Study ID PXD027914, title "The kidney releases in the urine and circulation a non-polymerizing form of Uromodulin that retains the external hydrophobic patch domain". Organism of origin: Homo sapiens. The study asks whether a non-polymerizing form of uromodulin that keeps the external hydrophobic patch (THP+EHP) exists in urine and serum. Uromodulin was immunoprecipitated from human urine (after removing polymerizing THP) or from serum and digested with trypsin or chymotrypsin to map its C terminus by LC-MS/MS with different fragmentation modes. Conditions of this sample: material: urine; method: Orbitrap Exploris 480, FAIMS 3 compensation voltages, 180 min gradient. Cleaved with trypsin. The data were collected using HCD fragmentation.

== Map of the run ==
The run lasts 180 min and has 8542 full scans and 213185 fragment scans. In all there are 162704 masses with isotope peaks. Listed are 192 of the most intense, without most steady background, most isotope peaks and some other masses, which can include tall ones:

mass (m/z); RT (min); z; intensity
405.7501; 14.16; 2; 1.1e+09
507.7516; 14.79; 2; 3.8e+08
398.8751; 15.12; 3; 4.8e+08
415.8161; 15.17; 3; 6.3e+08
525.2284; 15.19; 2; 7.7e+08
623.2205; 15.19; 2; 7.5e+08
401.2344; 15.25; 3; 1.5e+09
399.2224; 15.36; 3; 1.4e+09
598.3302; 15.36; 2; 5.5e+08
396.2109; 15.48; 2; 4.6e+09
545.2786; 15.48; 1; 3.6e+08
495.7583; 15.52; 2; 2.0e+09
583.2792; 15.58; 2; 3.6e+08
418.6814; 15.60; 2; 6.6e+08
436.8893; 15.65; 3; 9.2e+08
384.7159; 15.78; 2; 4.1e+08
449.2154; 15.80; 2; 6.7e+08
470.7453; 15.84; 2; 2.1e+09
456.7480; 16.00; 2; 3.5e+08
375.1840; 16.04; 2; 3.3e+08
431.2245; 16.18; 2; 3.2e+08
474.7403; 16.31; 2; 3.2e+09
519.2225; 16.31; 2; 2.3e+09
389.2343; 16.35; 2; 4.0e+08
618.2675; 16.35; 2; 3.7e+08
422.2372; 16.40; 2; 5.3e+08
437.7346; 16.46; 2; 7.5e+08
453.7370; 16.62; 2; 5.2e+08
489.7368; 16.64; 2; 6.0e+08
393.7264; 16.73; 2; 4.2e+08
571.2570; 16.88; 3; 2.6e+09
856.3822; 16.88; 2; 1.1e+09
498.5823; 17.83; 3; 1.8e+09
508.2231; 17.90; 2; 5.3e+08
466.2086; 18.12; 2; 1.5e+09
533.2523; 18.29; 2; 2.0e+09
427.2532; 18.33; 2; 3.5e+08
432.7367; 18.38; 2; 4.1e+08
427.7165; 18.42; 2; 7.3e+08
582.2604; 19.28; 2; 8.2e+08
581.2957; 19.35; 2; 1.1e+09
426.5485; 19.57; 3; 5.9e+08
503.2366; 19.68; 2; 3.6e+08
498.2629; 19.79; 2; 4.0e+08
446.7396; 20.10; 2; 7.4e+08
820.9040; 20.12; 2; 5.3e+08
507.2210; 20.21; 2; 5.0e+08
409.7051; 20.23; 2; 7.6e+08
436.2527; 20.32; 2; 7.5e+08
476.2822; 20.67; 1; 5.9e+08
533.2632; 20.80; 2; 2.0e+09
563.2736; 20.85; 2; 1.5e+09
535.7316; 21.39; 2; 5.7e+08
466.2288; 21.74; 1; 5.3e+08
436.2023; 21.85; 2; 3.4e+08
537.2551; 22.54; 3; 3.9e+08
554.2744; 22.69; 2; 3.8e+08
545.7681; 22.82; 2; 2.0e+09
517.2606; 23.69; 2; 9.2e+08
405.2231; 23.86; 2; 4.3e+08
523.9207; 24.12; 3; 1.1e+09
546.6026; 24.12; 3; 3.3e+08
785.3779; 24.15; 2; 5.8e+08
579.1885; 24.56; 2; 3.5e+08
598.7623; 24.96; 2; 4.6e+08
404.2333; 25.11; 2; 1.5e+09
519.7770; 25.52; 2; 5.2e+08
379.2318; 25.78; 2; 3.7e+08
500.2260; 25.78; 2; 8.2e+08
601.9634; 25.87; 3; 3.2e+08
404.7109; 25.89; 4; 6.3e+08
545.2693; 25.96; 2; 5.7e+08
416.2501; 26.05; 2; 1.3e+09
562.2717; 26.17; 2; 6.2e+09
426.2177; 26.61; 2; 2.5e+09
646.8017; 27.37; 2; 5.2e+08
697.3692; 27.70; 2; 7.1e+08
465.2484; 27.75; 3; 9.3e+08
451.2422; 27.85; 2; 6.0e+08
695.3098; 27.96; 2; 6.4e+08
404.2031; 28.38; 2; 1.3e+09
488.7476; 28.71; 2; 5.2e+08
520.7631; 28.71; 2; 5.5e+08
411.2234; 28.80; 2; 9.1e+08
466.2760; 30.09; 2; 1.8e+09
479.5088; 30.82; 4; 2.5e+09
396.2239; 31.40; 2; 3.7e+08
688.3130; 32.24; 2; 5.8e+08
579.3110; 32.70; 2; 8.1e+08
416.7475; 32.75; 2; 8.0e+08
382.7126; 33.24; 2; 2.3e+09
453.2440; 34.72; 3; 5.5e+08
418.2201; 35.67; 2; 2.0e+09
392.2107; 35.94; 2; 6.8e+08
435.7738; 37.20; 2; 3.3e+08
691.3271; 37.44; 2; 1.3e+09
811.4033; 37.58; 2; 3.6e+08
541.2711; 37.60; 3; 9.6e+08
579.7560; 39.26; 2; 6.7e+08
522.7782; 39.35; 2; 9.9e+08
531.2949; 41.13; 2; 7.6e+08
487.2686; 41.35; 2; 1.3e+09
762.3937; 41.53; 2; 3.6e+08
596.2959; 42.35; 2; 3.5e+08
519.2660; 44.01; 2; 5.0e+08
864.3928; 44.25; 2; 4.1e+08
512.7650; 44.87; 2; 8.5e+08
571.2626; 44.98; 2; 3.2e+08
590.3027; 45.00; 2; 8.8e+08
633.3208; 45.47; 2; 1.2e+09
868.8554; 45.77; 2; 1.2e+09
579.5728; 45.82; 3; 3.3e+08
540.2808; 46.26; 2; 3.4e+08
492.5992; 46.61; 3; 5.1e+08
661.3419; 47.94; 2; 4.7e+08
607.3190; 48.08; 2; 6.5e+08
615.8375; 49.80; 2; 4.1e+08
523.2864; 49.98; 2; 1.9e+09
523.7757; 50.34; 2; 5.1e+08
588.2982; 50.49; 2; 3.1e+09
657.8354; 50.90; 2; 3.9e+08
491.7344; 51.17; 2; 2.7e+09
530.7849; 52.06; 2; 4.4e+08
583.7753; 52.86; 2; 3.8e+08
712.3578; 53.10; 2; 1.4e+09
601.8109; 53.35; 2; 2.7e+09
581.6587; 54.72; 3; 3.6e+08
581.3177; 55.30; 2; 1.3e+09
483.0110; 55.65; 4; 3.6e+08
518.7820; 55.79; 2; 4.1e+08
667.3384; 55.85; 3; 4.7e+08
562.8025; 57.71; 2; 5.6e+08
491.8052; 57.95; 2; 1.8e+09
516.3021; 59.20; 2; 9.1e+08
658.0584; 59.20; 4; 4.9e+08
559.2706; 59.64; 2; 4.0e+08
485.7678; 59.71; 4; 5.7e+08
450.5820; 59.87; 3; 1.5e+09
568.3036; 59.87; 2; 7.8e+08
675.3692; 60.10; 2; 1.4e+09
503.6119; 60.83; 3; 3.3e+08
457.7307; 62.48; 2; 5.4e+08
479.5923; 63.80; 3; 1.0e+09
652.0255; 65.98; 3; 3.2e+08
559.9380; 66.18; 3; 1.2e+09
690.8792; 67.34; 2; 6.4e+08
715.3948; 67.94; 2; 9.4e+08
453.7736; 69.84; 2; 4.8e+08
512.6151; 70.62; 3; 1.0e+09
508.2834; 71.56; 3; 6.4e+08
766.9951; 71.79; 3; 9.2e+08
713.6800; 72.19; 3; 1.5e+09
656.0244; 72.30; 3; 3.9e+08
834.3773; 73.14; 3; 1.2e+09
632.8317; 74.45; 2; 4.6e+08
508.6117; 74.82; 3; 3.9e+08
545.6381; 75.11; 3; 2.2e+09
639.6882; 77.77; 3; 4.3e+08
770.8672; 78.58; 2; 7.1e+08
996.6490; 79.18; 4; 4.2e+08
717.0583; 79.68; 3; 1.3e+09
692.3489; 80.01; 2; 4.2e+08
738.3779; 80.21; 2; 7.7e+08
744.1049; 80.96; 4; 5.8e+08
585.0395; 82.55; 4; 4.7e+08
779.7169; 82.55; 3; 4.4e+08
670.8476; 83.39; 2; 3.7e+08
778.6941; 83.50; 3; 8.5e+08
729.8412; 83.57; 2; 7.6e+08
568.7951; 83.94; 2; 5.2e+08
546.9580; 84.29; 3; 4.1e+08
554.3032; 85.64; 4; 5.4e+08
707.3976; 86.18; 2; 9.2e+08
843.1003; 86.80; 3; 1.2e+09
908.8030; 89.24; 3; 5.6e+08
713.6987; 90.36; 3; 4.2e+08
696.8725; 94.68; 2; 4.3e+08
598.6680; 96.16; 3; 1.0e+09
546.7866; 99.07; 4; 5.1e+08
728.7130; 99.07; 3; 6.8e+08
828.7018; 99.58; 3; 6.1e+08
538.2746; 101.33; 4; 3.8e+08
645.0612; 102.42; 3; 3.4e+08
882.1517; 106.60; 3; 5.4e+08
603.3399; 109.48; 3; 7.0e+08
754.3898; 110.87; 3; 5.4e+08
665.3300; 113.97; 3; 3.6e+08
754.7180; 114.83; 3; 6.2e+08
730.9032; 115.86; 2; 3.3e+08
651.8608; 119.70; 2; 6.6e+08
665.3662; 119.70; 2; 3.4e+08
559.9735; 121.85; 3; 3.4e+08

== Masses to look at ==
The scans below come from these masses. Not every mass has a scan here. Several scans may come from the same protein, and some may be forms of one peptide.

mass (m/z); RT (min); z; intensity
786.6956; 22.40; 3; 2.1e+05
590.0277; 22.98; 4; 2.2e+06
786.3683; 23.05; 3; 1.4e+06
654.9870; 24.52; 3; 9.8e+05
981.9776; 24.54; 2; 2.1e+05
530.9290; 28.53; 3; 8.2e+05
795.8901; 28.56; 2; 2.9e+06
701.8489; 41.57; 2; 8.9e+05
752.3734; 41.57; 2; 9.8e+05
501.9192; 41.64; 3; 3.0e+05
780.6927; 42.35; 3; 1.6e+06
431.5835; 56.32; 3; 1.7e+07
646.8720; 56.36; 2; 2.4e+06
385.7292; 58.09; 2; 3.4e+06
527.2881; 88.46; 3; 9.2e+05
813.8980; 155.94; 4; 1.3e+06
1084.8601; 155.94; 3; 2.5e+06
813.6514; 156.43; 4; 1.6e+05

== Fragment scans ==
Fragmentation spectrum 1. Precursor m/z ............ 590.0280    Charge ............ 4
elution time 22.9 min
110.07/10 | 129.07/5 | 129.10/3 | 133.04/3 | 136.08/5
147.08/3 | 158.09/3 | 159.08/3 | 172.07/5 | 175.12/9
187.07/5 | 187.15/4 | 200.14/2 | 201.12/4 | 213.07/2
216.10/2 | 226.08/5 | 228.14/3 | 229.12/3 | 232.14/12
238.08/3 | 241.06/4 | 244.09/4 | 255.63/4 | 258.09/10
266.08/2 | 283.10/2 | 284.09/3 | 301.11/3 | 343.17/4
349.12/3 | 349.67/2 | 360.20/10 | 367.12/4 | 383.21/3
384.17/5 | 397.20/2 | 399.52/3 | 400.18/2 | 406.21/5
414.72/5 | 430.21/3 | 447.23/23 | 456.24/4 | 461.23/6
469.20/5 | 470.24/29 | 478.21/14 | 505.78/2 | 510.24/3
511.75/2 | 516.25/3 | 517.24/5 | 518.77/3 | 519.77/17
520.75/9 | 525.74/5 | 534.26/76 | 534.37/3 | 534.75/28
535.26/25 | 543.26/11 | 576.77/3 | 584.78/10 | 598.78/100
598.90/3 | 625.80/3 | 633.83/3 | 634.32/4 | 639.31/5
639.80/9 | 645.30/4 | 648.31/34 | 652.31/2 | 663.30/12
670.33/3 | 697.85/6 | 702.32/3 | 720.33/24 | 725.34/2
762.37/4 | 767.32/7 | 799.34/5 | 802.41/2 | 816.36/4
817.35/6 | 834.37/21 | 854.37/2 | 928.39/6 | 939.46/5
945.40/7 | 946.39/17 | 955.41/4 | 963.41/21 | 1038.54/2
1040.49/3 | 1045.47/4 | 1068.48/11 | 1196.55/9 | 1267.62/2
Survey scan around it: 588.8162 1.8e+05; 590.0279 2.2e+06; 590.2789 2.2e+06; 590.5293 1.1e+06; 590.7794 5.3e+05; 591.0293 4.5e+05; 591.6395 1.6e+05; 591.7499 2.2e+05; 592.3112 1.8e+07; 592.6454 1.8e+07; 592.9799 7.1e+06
Matched peaks:
  110.07 imm(H)
  133.04 a1
  158.09 y1-NH3
  159.08 int. GE-CO
  172.07 int. NG
  175.12 y1
  187.07 int. GE
  200.14 int. QV-CO
  201.12 int. VE-CO
  216.10 int. SQ
  226.08 int. EN-H2O
  228.14 int. QV
  229.12 int. VE
  232.14 y2
  244.09 int. EN
  258.09 b2
  283.10 int. ENG-H2O
  301.11 int. ENG
  343.17 y3-NH3
  360.20 y3
  384.17 b6²⁺
  399.52 b10³⁺
  447.23 y4
  469.20 b8-H2O²⁺
  478.21 b8²⁺
  510.24 int. HTRD
  516.25 y5-H2O
  517.24 y5-NH3
  525.74 b9-H2O²⁺
  534.26 y5
  534.75 b9²⁺
  598.78 b10²⁺
  639.31 b11-H2O²⁺
  639.80 b11-NH3²⁺
  648.31 b11²⁺
  663.30 y6
  697.85 b12²⁺
  702.32 y7-H2O
  720.33 y7
  762.37 b13²⁺
  767.32 b6
  816.36 y8-H2O
  817.35 y8-NH3
  834.37 y8
  945.40 y9-H2O
  946.39 y9-NH3
  955.41 b8
  963.41 y9
  1040.49 a9
  1068.48 b9
  1196.55 b10
Peptide: C(cam)PHTRDSTIQVVENGESSQGR
Assignment confidence: 0.99
Lower-ranked matches: none
From: Uromodulin (UMOD, P07911)

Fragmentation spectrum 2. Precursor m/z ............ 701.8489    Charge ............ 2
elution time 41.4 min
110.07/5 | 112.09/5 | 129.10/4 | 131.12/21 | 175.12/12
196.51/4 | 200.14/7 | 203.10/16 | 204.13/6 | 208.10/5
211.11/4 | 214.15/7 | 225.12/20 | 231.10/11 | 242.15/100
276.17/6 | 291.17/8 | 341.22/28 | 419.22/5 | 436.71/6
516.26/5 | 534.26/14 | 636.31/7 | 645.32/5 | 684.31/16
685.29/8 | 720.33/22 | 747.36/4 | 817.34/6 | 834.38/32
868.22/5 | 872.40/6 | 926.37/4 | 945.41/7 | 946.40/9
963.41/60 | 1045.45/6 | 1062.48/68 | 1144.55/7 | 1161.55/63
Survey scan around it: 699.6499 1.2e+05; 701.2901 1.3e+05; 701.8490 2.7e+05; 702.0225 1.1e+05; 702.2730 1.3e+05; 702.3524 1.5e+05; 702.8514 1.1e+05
Compared with scan 1, the neutral mass is about 954.40 Da lighter. Recurring here: that scan's y1, y5, y7, y8 and y9. Moved by the same mass: that scan's b10 to 242.15 (b2 here).
Matched peaks:
  112.09 imm(R-NH3)
  175.12 y1
  214.15 a2
  225.12 b2-NH3
  242.15 b2
  341.22 b3
  516.26 y5-H2O
  534.26 y5
  645.32 y12²⁺
  720.33 y7
  817.34 y8-NH3
  834.38 y8
  945.41 y9-H2O
  963.41 y9
  1045.45 y10-NH3
  1062.48 y10
  1161.55 y11
Peptide: IQVVENGESSQGR
Assignment confidence: 0.99
Lower-ranked matches: none
From: Uromodulin (UMOD, P07911)

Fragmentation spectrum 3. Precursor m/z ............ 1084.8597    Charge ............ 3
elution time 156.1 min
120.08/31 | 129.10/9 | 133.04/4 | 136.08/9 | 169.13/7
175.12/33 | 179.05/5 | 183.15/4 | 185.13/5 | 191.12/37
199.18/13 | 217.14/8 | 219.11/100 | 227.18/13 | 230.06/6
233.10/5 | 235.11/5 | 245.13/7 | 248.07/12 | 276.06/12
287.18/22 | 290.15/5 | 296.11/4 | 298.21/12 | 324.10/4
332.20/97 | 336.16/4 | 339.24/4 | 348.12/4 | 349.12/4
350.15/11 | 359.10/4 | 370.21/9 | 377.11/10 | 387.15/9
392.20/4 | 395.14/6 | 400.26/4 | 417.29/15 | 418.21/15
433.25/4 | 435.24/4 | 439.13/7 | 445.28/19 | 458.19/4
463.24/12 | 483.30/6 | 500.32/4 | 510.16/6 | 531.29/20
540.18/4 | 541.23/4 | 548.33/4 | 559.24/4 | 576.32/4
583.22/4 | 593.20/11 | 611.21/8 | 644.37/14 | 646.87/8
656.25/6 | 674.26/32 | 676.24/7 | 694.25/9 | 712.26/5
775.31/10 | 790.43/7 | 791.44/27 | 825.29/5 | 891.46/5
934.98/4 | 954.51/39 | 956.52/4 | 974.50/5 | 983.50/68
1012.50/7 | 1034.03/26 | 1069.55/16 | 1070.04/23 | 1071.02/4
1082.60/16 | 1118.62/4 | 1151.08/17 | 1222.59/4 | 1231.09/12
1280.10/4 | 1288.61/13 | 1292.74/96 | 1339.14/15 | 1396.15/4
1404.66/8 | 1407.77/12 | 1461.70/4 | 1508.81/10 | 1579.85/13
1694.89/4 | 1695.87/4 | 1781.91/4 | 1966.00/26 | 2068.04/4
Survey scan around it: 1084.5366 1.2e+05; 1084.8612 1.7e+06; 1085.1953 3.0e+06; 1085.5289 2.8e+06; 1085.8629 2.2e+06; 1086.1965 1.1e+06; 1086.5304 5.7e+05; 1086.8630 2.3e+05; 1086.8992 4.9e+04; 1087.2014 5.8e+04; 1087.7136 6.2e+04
Matched peaks:
  120.08 imm(F)
  133.04 imm(C(cam))
  136.08 imm(Y)
  175.12 y1
  185.13 int. AL
  191.12 a2
  199.18 int. LL-CO
  217.14 int. LM-CO
  219.11 b2
  227.18 int. LL
  233.10 int. MT
  235.11 int. YA
  245.13 int. LM
  248.07 int. N(deam)C(cam)-CO
  276.06 int. N(deam)C(cam)
  290.15 y2
  296.11 int. C(cam)Y-CO
  298.21 int. ALL
  324.10 int. C(cam)Y
  332.20 b3
  336.16 int. YAT
  339.24 int. PLK
  359.10 int. TN(deam)C(cam)-H2O
  377.11 int. TN(deam)C(cam)
  387.15 int. PSSN(deam)
  395.14 int. C(cam)YA
  417.29 a4
  418.21 y3
  439.13 int. N(deam)C(cam)Y
  445.28 b4
  458.19 int. PSSN(deam)A
  510.16 int. N(deam)C(cam)YA
  531.29 y4
  540.18 int. TN(deam)C(cam)Y
  548.33 a5
  559.24 int. PSSN(deam)AT
  576.32 b5
  644.37 y5
  646.87 y10²⁺
  790.43 y13²⁺
  791.44 y6
  891.46 y15²⁺
  934.98 y16²⁺
  954.51 y7
  974.50 y17-H2O²⁺
  983.50 y17²⁺
  1034.03 y18²⁺
  1069.55 y19²⁺
  1082.60 y8
  1151.08 y20²⁺
  1222.59 y21-NH3²⁺
  1231.09 y21²⁺
  1280.10 y22-NH3²⁺
  1288.61 y22²⁺
  1292.74 y10
  1339.14 y23²⁺
  1396.15 y24-NH3²⁺
  1404.66 y24²⁺
  1407.77 y11
  1508.81 y12
  1579.85 y13
  1694.89 y14
  1781.91 y15
  1966.00 y17
Peptide: FALLMTN(deam)C(cam)YATPSSN(deam)ATDPLKYFIIQDR
Assignment confidence: 0.99
Lower-ranked matches: none
From: Uromodulin (UMOD, P07911)

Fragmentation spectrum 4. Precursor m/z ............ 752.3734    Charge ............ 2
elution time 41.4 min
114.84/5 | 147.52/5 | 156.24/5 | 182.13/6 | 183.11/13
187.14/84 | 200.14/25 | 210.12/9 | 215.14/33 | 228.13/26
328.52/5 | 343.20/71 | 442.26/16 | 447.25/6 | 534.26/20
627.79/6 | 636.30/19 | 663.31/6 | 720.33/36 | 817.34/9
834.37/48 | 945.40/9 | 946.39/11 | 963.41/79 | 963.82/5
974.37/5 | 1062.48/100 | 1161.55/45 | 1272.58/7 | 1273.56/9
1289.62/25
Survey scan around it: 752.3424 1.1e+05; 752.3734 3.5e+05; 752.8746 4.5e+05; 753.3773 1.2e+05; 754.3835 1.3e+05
Relative to scan 2, the neutral mass is about 101.05 Da heavier. The two peak together, so the shorter may have broken off the longer in the ion source. Shared peaks include scan 2's y5, y7, y8, y9, y10 and y11. Moved by the same mass: that scan's b2 to 343.20 (b3 here), b3 to 442.26 (b4 here).
Matched peaks:
  187.14 a2
  200.14 int. QV-CO
  215.14 b2
  228.13 int. QV
  343.20 b3
  442.26 b4
  534.26 y5
  636.30 y12-H2O²⁺
  663.31 y6
  720.33 y7
  817.34 y8-NH3
  834.37 y8
  945.40 y9-H2O
  946.39 y9-NH3
  963.41 y9
  1062.48 y10
  1161.55 y11
  1289.62 y12
Peptide: TIQVVENGESSQGR
Assignment confidence: 0.99
Lower-ranked matches: none
From: Uromodulin (UMOD, P07911)

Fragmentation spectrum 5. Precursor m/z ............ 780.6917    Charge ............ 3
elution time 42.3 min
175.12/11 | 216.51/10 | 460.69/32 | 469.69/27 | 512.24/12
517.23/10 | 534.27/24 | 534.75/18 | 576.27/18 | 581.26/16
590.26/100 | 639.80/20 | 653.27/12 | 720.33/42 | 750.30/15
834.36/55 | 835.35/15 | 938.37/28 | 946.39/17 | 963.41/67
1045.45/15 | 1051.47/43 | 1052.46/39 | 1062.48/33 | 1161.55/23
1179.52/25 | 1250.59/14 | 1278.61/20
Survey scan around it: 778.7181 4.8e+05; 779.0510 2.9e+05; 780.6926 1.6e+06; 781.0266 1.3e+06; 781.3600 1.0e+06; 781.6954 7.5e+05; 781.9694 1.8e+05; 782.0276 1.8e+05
Against scan 1, the neutral mass is about 17.03 Da lighter. Recurring here: that scan's y1, y5, y7, y8 and y9. Moved by the same mass, divided by the ion's charge: that scan's b6 to 750.30, b8 to 938.37, b8²⁺ to 469.69, b9 to 1051.47, b10 to 1179.52.
Matched peaks:
  175.12 y1
  460.69 b8-H2O²⁺
  469.69 b8²⁺
  517.23 y5-NH3
  534.27 y5
  581.26 b10-H2O²⁺
  590.26 b10²⁺
  639.80 b11²⁺
  720.33 y7
  750.30 b6
  834.36 y8
  938.37 b8
  946.39 y9-NH3
  963.41 y9
  1045.45 y10-NH3
  1051.47 b9
  1062.48 y10
  1161.55 y11
  1179.52 b10
  1278.61 b11
Peptide: C(pyrocam)PHTRDSTIQVVENGESSQGR
Assignment confidence: 0.65
Lower-ranked matches: other, 0.35
From: Uromodulin (UMOD, P07911), if the peptide is right

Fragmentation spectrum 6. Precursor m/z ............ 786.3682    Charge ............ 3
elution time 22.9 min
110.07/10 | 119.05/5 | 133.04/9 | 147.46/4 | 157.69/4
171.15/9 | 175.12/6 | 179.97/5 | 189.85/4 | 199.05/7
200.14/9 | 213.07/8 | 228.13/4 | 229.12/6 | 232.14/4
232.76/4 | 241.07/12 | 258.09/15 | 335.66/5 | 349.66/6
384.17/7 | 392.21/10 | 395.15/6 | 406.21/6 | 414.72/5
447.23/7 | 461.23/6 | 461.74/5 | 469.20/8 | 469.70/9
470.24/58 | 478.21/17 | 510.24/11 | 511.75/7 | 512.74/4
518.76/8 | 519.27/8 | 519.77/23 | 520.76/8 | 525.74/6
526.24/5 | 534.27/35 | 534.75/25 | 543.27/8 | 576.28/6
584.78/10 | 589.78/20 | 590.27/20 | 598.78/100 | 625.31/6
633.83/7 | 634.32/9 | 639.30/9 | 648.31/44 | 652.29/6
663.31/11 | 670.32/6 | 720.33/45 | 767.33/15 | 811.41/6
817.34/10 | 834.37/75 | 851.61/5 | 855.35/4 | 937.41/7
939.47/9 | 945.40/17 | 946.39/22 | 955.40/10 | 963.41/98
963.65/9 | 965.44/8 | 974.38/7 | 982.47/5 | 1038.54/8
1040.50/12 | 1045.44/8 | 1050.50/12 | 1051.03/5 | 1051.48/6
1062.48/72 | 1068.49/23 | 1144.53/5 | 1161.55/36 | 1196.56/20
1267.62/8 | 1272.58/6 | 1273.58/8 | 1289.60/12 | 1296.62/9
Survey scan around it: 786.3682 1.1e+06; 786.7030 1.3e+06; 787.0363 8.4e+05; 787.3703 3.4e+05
The same neutral mass as scan 1, in a different charge state and at about the same time. Recurring here: scan 1's y1, y2, y4, y5, y6, y7, y8 and y9.
Matched peaks:
  110.07 imm(H)
  133.04 a1
  175.12 y1
  200.14 int. QV-CO
  228.13 int. QV
  229.12 int. VE
  232.14 y2
  258.09 b2
  384.17 b6²⁺
  395.15 b3
  447.23 y4
  469.20 b8-H2O²⁺
  469.70 b8-NH3²⁺
  478.21 b8²⁺
  510.24 int. HTRD
  525.74 b9-H2O²⁺
  526.24 b9-NH3²⁺
  534.27 y5
  534.75 b9²⁺
  589.78 b10-H2O²⁺
  590.27 b10-NH3²⁺
  598.78 b10²⁺
  639.30 b11-H2O²⁺
  648.31 b11²⁺
  652.29 b5
  663.31 y6
  720.33 y7
  767.33 b6
  817.34 y8-NH3
  834.37 y8
  937.41 b8-H2O
  945.40 y9-H2O
  946.39 y9-NH3
  955.40 b8
  963.41 y9
  1040.50 a9
  1045.44 y10-NH3
  1050.50 y19²⁺
  1051.48 b9-NH3
  1062.48 y10
  1068.49 b9
  1144.53 y11-NH3
  1161.55 y11
  1196.56 b10
  1272.58 y12-NH3
  1273.58 y12-NH3 isotope
  1289.60 y12
Peptide: C(cam)PHTRDSTIQVVENGESSQGR
Assignment confidence: 0.99
Lower-ranked matches: none
From: Uromodulin (UMOD, P07911)

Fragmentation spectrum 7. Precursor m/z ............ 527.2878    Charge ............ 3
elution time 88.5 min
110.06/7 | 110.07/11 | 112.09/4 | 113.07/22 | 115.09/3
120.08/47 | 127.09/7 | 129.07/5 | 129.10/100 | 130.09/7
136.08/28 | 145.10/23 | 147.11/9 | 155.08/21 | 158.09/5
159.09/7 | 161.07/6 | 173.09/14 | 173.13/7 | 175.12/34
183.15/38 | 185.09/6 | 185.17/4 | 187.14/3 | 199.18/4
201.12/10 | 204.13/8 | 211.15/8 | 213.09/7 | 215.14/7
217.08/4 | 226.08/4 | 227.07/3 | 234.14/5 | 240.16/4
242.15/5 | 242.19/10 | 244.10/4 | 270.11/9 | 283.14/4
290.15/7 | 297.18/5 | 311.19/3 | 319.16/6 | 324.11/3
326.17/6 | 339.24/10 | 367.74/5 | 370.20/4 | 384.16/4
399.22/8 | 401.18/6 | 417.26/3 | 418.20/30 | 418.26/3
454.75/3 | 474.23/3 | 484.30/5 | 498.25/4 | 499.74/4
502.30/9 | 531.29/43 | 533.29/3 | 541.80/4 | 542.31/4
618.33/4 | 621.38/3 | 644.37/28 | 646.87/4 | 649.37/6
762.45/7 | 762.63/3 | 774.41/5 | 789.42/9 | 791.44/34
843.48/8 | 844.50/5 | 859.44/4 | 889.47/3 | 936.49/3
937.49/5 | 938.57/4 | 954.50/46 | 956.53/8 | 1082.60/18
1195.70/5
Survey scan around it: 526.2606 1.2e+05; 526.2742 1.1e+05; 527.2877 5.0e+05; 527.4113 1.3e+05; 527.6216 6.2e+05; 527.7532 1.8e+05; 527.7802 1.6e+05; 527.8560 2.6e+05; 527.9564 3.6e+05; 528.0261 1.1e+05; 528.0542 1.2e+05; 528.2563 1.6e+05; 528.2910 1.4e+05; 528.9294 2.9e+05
Compared with scan 3, this peptide measures about 1672.72 Da lighter. Recurring here: scan 3's y2, y3, y4, y5, y6, y7, y8 and y10²⁺.
Matched peaks:
  112.09 imm(R-NH3)
  120.08 imm(F)
  136.08 imm(Y)
  145.10 a2
  155.08 b2-H2O
  158.09 y1-NH3
  173.09 b2
  175.12 y1
  183.15 int. PL-CO
  185.09 int. DP-CO
  211.15 int. PL
  213.09 int. DP
  217.08 int. TD
  242.15 int. IQ
  242.19 int. LK
  244.10 int. QD
  270.11 b3-H2O
  290.15 y2
  326.17 int. DPL
  339.24 int. PLK
  401.18 y3-NH3
  418.20 y3
  498.25 b5
  502.30 int. PLKY
  531.29 y4
  533.29 y8-NH3²⁺
  541.80 y8²⁺
  644.37 y5
  646.87 y10²⁺
  649.37 int. PLKYF
  762.45 int. PLKYFI
  774.41 y6-NH3
  789.42 b7
  791.44 y6
  936.49 b8
  937.49 y7-NH3
  954.50 y7
  1082.60 y8
  1195.70 y9
Peptide: ATDPLKYFIIQDR
Assignment confidence: 0.99
Lower-ranked matches: none
From: Uromodulin (UMOD, P07911)

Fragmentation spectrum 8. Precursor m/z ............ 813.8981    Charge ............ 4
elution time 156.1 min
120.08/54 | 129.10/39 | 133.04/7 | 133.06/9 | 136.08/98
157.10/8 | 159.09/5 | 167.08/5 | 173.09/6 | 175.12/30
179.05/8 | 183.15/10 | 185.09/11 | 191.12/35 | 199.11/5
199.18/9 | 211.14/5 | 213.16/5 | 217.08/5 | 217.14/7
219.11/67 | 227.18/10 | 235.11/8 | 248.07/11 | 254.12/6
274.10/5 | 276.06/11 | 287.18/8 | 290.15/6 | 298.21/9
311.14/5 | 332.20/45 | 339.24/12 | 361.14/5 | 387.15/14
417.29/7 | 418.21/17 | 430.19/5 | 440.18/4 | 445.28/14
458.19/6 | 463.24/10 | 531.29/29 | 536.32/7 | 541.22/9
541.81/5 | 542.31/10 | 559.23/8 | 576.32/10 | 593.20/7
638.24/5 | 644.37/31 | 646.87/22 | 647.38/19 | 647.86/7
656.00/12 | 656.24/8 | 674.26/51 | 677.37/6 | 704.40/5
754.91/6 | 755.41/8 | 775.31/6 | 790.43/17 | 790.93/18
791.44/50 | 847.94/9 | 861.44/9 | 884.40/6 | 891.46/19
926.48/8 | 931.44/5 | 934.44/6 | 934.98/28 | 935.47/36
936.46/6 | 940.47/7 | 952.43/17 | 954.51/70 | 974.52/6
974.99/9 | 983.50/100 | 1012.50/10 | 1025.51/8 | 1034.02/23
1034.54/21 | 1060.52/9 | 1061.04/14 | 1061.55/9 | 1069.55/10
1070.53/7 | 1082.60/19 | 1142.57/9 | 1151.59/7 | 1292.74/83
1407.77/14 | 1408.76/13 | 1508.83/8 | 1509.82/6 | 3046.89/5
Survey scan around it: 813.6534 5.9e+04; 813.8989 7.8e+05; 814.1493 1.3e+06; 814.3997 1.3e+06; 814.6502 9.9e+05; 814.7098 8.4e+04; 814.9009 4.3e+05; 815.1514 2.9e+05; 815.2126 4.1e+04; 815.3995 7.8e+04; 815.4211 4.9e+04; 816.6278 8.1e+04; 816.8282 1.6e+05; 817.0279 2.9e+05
Same neutral mass as scan 3, in a different charge state and at about the same time. The peaks in common include that scan's y11, y12, y13²⁺, y15²⁺, y16²⁺, y17²⁺, y18²⁺ and y19²⁺.
Matched peaks:
  120.08 imm(F)
  133.04 imm(C(cam))
  136.08 imm(Y)
  157.10 int. PS-CO
  167.08 int. PS-H2O
  173.09 int. AT
  175.12 y1
  183.15 int. PL-CO
  185.09 int. PS
  191.12 a2
  199.11 int. TP
  199.18 int. LL-CO
  211.14 int. PL
  217.08 int. TN(deam)
  219.11 b2
  227.18 int. LL
  235.11 int. YA
  248.07 int. N(deam)C(cam)-CO
  274.10 int. SN(deam)A
  276.06 int. N(deam)C(cam)
  290.15 y2
  298.21 int. ALL
  311.14 int. YF
  332.20 b3
  339.24 int. PLK
  361.14 int. SSN(deam)A
  387.15 int. PSSN(deam)
  417.29 a4
  418.21 y3
  445.28 b4
  458.19 int. PSSN(deam)A
  531.29 y4
  541.81 y8²⁺
  576.32 b5
  644.37 y5
  646.87 y10²⁺
  656.00 y17³⁺
  677.37 b6
  704.40 y11²⁺
  754.91 y12²⁺
  755.41 y12²⁺ isotope
  790.43 y13²⁺
  790.93 y13²⁺ isotope
  791.44 y6
  847.94 y14²⁺
  891.46 y15²⁺
  926.48 y16-NH3²⁺
  934.98 y16²⁺
  935.47 y16²⁺ isotope
  952.43 b8
  954.51 y7
  974.99 y17-NH3²⁺
  983.50 y17²⁺
  1025.51 y18-NH3²⁺
  1034.02 y18²⁺
  1061.04 y19-NH3²⁺
  1069.55 y19²⁺
  1082.60 y8
  1142.57 y20-NH3²⁺
  1292.74 y10
  1407.77 y11
  1508.83 y12
Peptide: FALLMTN(deam)C(cam)YATPSSN(deam)ATDPLKYFIIQDR
Assignment confidence: 0.60
Lower-ranked matches: FALLMTNC(cam)YATPSSN(deam)ATDPLKYFIIQDR selected as M+1, 0.40
A deamidated peptide is hard to tell from a heavier isotope of the unmodified one.
From: Uromodulin (UMOD, P07911)

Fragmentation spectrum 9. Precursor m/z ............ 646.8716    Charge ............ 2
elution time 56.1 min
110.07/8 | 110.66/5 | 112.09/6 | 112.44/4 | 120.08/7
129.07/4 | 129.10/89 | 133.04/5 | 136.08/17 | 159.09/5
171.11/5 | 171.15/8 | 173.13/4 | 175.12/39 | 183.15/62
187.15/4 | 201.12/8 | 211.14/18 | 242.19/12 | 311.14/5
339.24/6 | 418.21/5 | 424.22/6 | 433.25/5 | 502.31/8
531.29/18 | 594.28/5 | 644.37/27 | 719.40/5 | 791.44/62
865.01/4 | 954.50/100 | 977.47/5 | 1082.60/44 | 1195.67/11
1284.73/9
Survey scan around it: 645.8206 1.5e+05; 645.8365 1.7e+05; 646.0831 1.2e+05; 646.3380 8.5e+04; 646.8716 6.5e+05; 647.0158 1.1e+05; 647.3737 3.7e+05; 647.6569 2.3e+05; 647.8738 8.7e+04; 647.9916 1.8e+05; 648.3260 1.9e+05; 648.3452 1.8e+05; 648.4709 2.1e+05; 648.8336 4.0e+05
Compared with scan 7, this peptide measures about 287.11 Da lighter. Recurring here: scan 7's y1, y3, y4, y5, y6, y7, y8 and y9. Moved by the same mass: that scan's b5 to 211.14 (b2 here), b7 to 502.31 (b4 here).
Matched peaks:
  112.09 imm(R-NH3)
  120.08 imm(F)
  136.08 imm(Y)
  175.12 y1
  183.15 a2
  211.14 b2
  242.19 int. LK
  311.14 int. YF
  339.24 b3
  418.21 y3
  424.22 int. YFI
  502.31 b4
  531.29 y4
  644.37 y5
  791.44 y6
  954.50 y7
  1082.60 y8
  1195.67 y9
Peptide: PLKYFIIQDR
Assignment confidence: 0.99
Lower-ranked matches: none
From: Uromodulin (UMOD, P07911)

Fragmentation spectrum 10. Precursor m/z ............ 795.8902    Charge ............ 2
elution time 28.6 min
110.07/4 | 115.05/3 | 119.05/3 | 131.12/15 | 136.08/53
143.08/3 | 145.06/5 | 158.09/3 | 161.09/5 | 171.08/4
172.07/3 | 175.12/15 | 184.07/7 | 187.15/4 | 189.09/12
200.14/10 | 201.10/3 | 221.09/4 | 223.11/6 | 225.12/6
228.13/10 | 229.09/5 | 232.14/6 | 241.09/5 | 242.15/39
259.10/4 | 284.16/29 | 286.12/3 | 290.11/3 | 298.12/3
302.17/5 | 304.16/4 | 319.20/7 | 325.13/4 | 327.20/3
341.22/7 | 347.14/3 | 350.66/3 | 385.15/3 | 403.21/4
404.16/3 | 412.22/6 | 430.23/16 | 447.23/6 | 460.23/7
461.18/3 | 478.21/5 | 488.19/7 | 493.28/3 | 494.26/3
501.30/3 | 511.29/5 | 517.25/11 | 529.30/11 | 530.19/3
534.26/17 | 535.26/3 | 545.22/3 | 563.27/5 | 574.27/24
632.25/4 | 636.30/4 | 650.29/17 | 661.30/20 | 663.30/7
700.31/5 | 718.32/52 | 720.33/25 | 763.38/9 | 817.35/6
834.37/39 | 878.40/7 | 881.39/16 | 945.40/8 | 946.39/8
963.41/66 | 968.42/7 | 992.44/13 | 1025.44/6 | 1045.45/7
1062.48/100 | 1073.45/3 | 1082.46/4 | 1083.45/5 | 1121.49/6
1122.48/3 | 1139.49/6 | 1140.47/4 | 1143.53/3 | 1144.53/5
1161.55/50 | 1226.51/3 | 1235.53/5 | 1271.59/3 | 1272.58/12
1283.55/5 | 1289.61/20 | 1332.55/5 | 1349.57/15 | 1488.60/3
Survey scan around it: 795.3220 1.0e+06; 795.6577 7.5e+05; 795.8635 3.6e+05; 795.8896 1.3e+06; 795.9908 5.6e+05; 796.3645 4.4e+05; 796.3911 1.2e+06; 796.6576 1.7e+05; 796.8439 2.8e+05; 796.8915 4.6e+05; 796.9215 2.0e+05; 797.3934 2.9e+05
Compared with scan 4, the neutral mass is about 87.03 Da heavier. The peaks in common include scan 4's y5, y6, y7, y8, y9, y10, y11 and y12. Shifted by that mass: that scan's b2 to 302.17 (b3 here), b3 to 430.23 (b4 here), b4 to 529.30 (b5 here).
Matched peaks:
  158.09 y1-NH3
  161.09 a2
  171.08 b2-H2O
  172.07 int. NG
  175.12 y1
  189.09 b2
  200.14 int. QV-CO
  228.13 int. QV
  232.14 y2
  242.15 int. IQ
  284.16 b3-H2O
  302.17 b3
  327.20 int. QVV
  341.22 int. IQV
  412.22 b4-H2O
  430.23 b4
  447.23 y4
  501.30 a5
  511.29 b5-H2O
  529.30 b5
  534.26 y5
  636.30 y12-H2O²⁺
  663.30 y6
  720.33 y7
  817.35 y8-NH3
  834.37 y8
  945.40 y9-H2O
  946.39 y9-NH3
  963.41 y9
  1045.45 y10-NH3
  1062.48 y10
  1143.53 y11-H2O
  1161.55 y11
  1271.59 y12-H2O
  1272.58 y12-NH3
  1289.61 y12
Peptide: STIQVVENGESSQGR
Assignment confidence: 0.99
Lower-ranked matches: none
From: Uromodulin (UMOD, P07911)

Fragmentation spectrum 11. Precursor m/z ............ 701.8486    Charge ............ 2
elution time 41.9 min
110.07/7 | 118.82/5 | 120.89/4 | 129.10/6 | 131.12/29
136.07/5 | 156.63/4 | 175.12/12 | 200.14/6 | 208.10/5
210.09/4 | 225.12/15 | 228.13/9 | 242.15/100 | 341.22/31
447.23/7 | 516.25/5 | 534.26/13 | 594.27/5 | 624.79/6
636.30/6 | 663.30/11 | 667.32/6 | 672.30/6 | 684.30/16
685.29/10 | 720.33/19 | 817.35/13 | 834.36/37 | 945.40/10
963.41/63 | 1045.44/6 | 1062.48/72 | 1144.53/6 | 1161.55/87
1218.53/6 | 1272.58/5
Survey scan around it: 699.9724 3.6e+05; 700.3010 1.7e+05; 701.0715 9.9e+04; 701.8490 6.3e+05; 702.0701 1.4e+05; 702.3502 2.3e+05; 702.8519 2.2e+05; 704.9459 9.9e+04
Same precursor as scan 2. The peaks in common include that scan's b3, y1, y5, y7, y8, y9, y10 and y11.
Matched peaks:
  175.12 y1
  200.14 int. QV-CO
  225.12 b2-NH3
  228.13 int. QV
  242.15 b2
  341.22 b3
  447.23 y4
  516.25 y5-H2O
  534.26 y5
  636.30 y12-H2O²⁺
  663.30 y6
  720.33 y7
  817.35 y8-NH3
  834.36 y8
  945.40 y9-H2O
  963.41 y9
  1062.48 y10
  1144.53 y11-NH3
  1161.55 y11
  1272.58 y12-NH3
Peptide: IQVVENGESSQGR
Assignment confidence: 0.99
Lower-ranked matches: none
From: Uromodulin (UMOD, P07911)

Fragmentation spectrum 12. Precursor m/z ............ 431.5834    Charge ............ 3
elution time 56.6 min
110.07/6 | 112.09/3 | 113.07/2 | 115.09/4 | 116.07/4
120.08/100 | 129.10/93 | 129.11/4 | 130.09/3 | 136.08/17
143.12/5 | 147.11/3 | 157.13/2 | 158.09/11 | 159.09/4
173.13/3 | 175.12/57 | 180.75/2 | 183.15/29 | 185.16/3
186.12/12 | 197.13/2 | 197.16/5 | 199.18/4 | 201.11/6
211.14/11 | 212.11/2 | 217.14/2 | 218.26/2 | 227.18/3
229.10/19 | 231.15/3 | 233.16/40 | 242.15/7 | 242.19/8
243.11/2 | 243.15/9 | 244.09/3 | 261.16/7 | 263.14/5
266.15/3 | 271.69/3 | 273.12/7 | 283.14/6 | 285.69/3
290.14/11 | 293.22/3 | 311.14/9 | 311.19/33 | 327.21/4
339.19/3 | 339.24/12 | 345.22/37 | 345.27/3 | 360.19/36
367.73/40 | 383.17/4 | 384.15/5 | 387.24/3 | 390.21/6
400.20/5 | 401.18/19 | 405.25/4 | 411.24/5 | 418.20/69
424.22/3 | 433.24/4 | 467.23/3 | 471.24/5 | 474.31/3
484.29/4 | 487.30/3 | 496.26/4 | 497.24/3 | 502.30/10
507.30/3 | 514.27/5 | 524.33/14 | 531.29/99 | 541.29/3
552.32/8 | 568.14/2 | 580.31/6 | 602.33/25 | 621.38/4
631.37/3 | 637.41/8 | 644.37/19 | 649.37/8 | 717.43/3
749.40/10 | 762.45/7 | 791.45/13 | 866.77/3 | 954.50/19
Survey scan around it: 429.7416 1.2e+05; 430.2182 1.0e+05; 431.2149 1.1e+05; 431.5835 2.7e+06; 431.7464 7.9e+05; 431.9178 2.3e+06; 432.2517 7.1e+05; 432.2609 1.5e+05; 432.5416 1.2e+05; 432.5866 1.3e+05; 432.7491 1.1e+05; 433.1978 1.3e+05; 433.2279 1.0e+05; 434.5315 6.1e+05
Same neutral mass as scan 9, in a different charge state and at about the same time. Recurring here: that scan's b3, b4, y1, y3, y4, y5, y6 and y7.
Matched peaks:
  112.09 imm(R-NH3)
  120.08 imm(F)
  129.11 imm(R)
  136.08 imm(Y)
  158.09 y1-NH3
  175.12 y1
  183.15 a2
  199.18 int. II-CO
  211.14 b2
  227.18 int. II
  233.16 int. FI-CO
  242.15 int. IQ
  242.19 int. LK
  244.09 int. QD
  261.16 int. FI
  266.15 y4²⁺
  273.12 y2-NH3
  283.14 int. YF-CO
  290.14 y2
  311.14 int. YF
  339.24 b3
  400.20 y3-H2O
  401.18 y3-NH3
  405.25 int. LKY
  418.20 y3
  424.22 int. YFI
  474.31 a4
  484.29 b4-H2O
  502.30 b4
  514.27 y4-NH3
  531.29 y4
  552.32 int. LKYF
  621.38 a5
  644.37 y5
  649.37 b5
  762.45 b6
  791.45 y6
  954.50 y7
Peptide: PLKYFIIQDR
Assignment confidence: 0.99
Lower-ranked matches: none
From: Uromodulin (UMOD, P07911)

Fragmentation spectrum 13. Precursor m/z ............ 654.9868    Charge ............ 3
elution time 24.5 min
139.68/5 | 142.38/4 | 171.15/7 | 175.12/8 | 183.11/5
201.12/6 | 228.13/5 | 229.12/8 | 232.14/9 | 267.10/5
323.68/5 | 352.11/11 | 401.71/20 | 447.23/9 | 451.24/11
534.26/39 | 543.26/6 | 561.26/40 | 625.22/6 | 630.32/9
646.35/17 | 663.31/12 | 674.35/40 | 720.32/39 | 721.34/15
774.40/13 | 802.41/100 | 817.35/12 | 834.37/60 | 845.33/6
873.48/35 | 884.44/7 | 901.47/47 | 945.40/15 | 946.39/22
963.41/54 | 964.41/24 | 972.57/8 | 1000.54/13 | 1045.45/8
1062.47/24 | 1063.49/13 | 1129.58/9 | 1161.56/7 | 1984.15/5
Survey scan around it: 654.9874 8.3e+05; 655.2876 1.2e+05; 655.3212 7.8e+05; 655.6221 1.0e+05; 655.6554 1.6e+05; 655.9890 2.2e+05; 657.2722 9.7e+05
Compared with scan 10, this peptide measures about 372.17 Da heavier. Shared peaks include that scan's y4, y5, y6, y7, y8, y9, y10 and y11. Moved by the same mass: scan 10's b2 to 561.26 (b5 here), b3 to 674.35 (b6 here), b4 to 802.41 (b7 here), b5 to 901.47 (b8 here).
Matched peaks:
  175.12 y1
  201.12 int. VE-CO
  229.12 int. VE
  232.14 y2
  401.71 b7²⁺
  447.23 y4
  451.24 b8²⁺
  534.26 y5
  543.26 b5-H2O
  561.26 b5
  646.35 a6
  663.31 y6
  674.35 b6
  720.32 y7
  802.41 b7
  817.35 y8-NH3
  834.37 y8
  873.48 a8
  884.44 b8-NH3
  901.47 b8
  945.40 y9-H2O
  946.39 y9-NH3
  963.41 y9
  1000.54 b9
  1045.45 y10-NH3
  1062.47 y10
  1129.58 b10
  1161.56 y11
Peptide: TRDSTIQVVENGESSQGR
Assignment confidence: 0.99
Lower-ranked matches: none
From: Uromodulin (UMOD, P07911)

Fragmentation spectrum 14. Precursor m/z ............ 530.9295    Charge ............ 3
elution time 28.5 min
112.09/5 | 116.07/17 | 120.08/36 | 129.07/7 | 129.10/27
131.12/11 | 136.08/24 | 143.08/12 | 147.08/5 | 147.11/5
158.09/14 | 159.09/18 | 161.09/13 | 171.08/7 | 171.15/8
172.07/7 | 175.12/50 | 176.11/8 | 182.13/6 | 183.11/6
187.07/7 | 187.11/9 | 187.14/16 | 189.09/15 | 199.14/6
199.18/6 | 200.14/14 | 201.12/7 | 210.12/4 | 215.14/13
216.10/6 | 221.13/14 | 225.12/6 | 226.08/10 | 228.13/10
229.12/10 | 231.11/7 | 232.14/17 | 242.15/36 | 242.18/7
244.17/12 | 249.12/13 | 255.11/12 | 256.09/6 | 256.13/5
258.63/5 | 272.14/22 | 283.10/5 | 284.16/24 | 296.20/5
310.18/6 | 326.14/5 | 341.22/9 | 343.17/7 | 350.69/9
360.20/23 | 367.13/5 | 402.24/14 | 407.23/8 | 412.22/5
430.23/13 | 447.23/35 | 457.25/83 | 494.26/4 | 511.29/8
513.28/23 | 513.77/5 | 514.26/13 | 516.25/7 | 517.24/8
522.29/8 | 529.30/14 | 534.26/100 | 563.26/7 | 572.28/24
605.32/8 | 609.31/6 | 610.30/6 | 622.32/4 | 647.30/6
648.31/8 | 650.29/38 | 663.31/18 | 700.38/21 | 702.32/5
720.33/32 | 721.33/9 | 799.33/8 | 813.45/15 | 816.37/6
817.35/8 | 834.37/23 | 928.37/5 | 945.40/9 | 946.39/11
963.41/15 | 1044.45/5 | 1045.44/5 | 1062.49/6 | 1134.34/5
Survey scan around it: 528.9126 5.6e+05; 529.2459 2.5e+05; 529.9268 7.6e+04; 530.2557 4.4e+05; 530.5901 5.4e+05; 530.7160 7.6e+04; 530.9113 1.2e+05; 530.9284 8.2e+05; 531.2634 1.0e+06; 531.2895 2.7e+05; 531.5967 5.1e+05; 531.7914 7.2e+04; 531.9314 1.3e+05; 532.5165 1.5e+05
The same neutral mass as scan 10, at another charge and at about the same time. Shared peaks include scan 10's y2, y4, y5, y6, y7, y8, y9 and y10.
Matched peaks:
  112.09 imm(R-NH3)
  158.09 y1-NH3
  161.09 a2
  171.08 b2-H2O
  175.12 y1
  189.09 b2
  232.14 y2
  258.63 y5-H2O²⁺
  284.16 b3-H2O
  341.22 int. IQV
  343.17 y3-NH3
  360.20 y3
  412.22 b4-H2O
  430.23 b4
  447.23 y4
  511.29 b5-H2O
  516.25 y5-H2O
  517.24 y5-NH3
  529.30 b5
  534.26 y5
  663.31 y6
  702.32 y7-H2O
  720.33 y7
  816.37 y8-H2O
  817.35 y8-NH3
  834.37 y8
  945.40 y9-H2O
  946.39 y9-NH3
  963.41 y9
  1044.45 y10-H2O
  1045.44 y10-NH3
  1062.49 y10
Peptide: STIQVVENGESSQGR
Assignment confidence: 0.99
Lower-ranked matches: none
From: Uromodulin (UMOD, P07911)

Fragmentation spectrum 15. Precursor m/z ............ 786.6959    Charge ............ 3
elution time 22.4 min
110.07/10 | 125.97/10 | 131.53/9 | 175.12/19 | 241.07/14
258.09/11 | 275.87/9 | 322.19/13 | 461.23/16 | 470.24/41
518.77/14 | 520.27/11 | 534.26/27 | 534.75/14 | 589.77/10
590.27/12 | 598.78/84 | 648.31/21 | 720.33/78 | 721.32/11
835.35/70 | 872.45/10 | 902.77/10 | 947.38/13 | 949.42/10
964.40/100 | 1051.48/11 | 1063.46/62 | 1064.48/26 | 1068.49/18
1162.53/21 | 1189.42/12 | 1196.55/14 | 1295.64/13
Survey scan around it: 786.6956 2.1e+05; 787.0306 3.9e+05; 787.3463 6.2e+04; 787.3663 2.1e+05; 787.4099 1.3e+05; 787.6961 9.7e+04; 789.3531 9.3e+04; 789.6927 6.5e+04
Against scan 1, the neutral mass is about 0.98 Da heavier. Recurring here: that scan's b9, b9²⁺, b10, b10²⁺, b11²⁺, y1, y5 and y7. Shifted by that mass: scan 1's y8 to 835.35, y9 to 964.40.
Matched peaks:
  110.07 imm(H)
  175.12 y1
  258.09 b2
  534.26 y5
  534.75 b9²⁺
  589.77 b10-H2O²⁺
  590.27 b10-NH3²⁺
  598.78 b10²⁺
  648.31 b11²⁺
  720.33 y7
  835.35 y8
  947.38 y9-NH3
  964.40 y9
  1051.48 b9-NH3
  1063.46 y10
  1068.49 b9
  1162.53 y11
  1196.55 b10
  1295.64 b11
Peptide: C(cam)PHTRDSTIQVVEN(deam)GESSQGR
Assignment confidence: 0.90
Lower-ranked matches: none
From: Uromodulin (UMOD, P07911)

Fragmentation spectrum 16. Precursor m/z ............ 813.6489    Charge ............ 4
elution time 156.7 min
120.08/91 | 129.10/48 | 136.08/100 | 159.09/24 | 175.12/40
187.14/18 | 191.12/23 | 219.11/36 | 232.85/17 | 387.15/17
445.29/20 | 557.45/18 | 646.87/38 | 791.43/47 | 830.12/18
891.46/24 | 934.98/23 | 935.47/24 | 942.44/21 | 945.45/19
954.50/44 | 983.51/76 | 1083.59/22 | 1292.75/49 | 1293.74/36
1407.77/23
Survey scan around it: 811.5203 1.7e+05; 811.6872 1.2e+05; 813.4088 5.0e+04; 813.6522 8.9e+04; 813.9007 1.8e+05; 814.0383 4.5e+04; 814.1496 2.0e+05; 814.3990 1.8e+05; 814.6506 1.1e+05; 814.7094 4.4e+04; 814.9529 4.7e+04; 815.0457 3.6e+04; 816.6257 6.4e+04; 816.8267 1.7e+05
Against scan 3, the neutral mass is about 0.99 Da lighter. Shared peaks include scan 3's y6, y7, y10, y10²⁺, y11, y15²⁺, y16²⁺ and y17²⁺.
Matched peaks:
  120.08 imm(F)
  136.08 imm(Y)
  175.12 y1
  191.12 a2
  219.11 b2
  387.15 int. PSSN(deam)
  445.29 b4
  646.87 y10²⁺
  791.43 y6
  891.46 y15²⁺
  934.98 y16²⁺
  954.50 y7
  983.51 y17²⁺
  1292.75 y10
  1407.77 y11
Peptide: FALLMTNC(cam)YATPSSN(deam)ATDPLKYFIIQDR
Assignment confidence: 0.85
Lower-ranked matches: other, 0.15
From: Uromodulin (UMOD, P07911)

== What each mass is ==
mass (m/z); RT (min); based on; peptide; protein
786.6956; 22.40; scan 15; C(cam)PHTRDSTIQVVEN(deam)GESSQGR; UMOD
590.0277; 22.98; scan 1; C(cam)PHTRDSTIQVVENGESSQGR; UMOD
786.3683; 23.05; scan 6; C(cam)PHTRDSTIQVVENGESSQGR; UMOD
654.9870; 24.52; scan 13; TRDSTIQVVENGESSQGR; UMOD
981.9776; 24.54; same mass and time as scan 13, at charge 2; TRDSTIQVVENGESSQGR; UMOD
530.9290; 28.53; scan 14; STIQVVENGESSQGR; UMOD
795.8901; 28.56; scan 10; STIQVVENGESSQGR; UMOD
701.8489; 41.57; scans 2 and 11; IQVVENGESSQGR; UMOD
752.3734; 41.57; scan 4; TIQVVENGESSQGR; UMOD
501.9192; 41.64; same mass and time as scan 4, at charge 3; TIQVVENGESSQGR; UMOD
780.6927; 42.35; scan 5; C(pyrocam)PHTRDSTIQVVENGESSQGR (uncertain); UMOD, if the peptide is right
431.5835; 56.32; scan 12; PLKYFIIQDR; UMOD
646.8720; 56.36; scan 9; PLKYFIIQDR; UMOD
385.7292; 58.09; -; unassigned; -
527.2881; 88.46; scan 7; ATDPLKYFIIQDR; UMOD
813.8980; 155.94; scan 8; FALLMTN(deam)C(cam)YATPSSN(deam)ATDPLKYFIIQDR (uncertain); UMOD
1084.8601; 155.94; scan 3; FALLMTN(deam)C(cam)YATPSSN(deam)ATDPLKYFIIQDR; UMOD
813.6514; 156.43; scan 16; FALLMTNC(cam)YATPSSN(deam)ATDPLKYFIIQDR; UMOD

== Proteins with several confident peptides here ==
- Scans 1, 2, 3, 4, 6, 7, 8, 9, 10, 11, 12, 13, 14, 15 and 16: 8 peptides of Uromodulin (UMOD, P07911). These scans cover residues 499-547 of its 640 residues. Scan 5 may belong here too.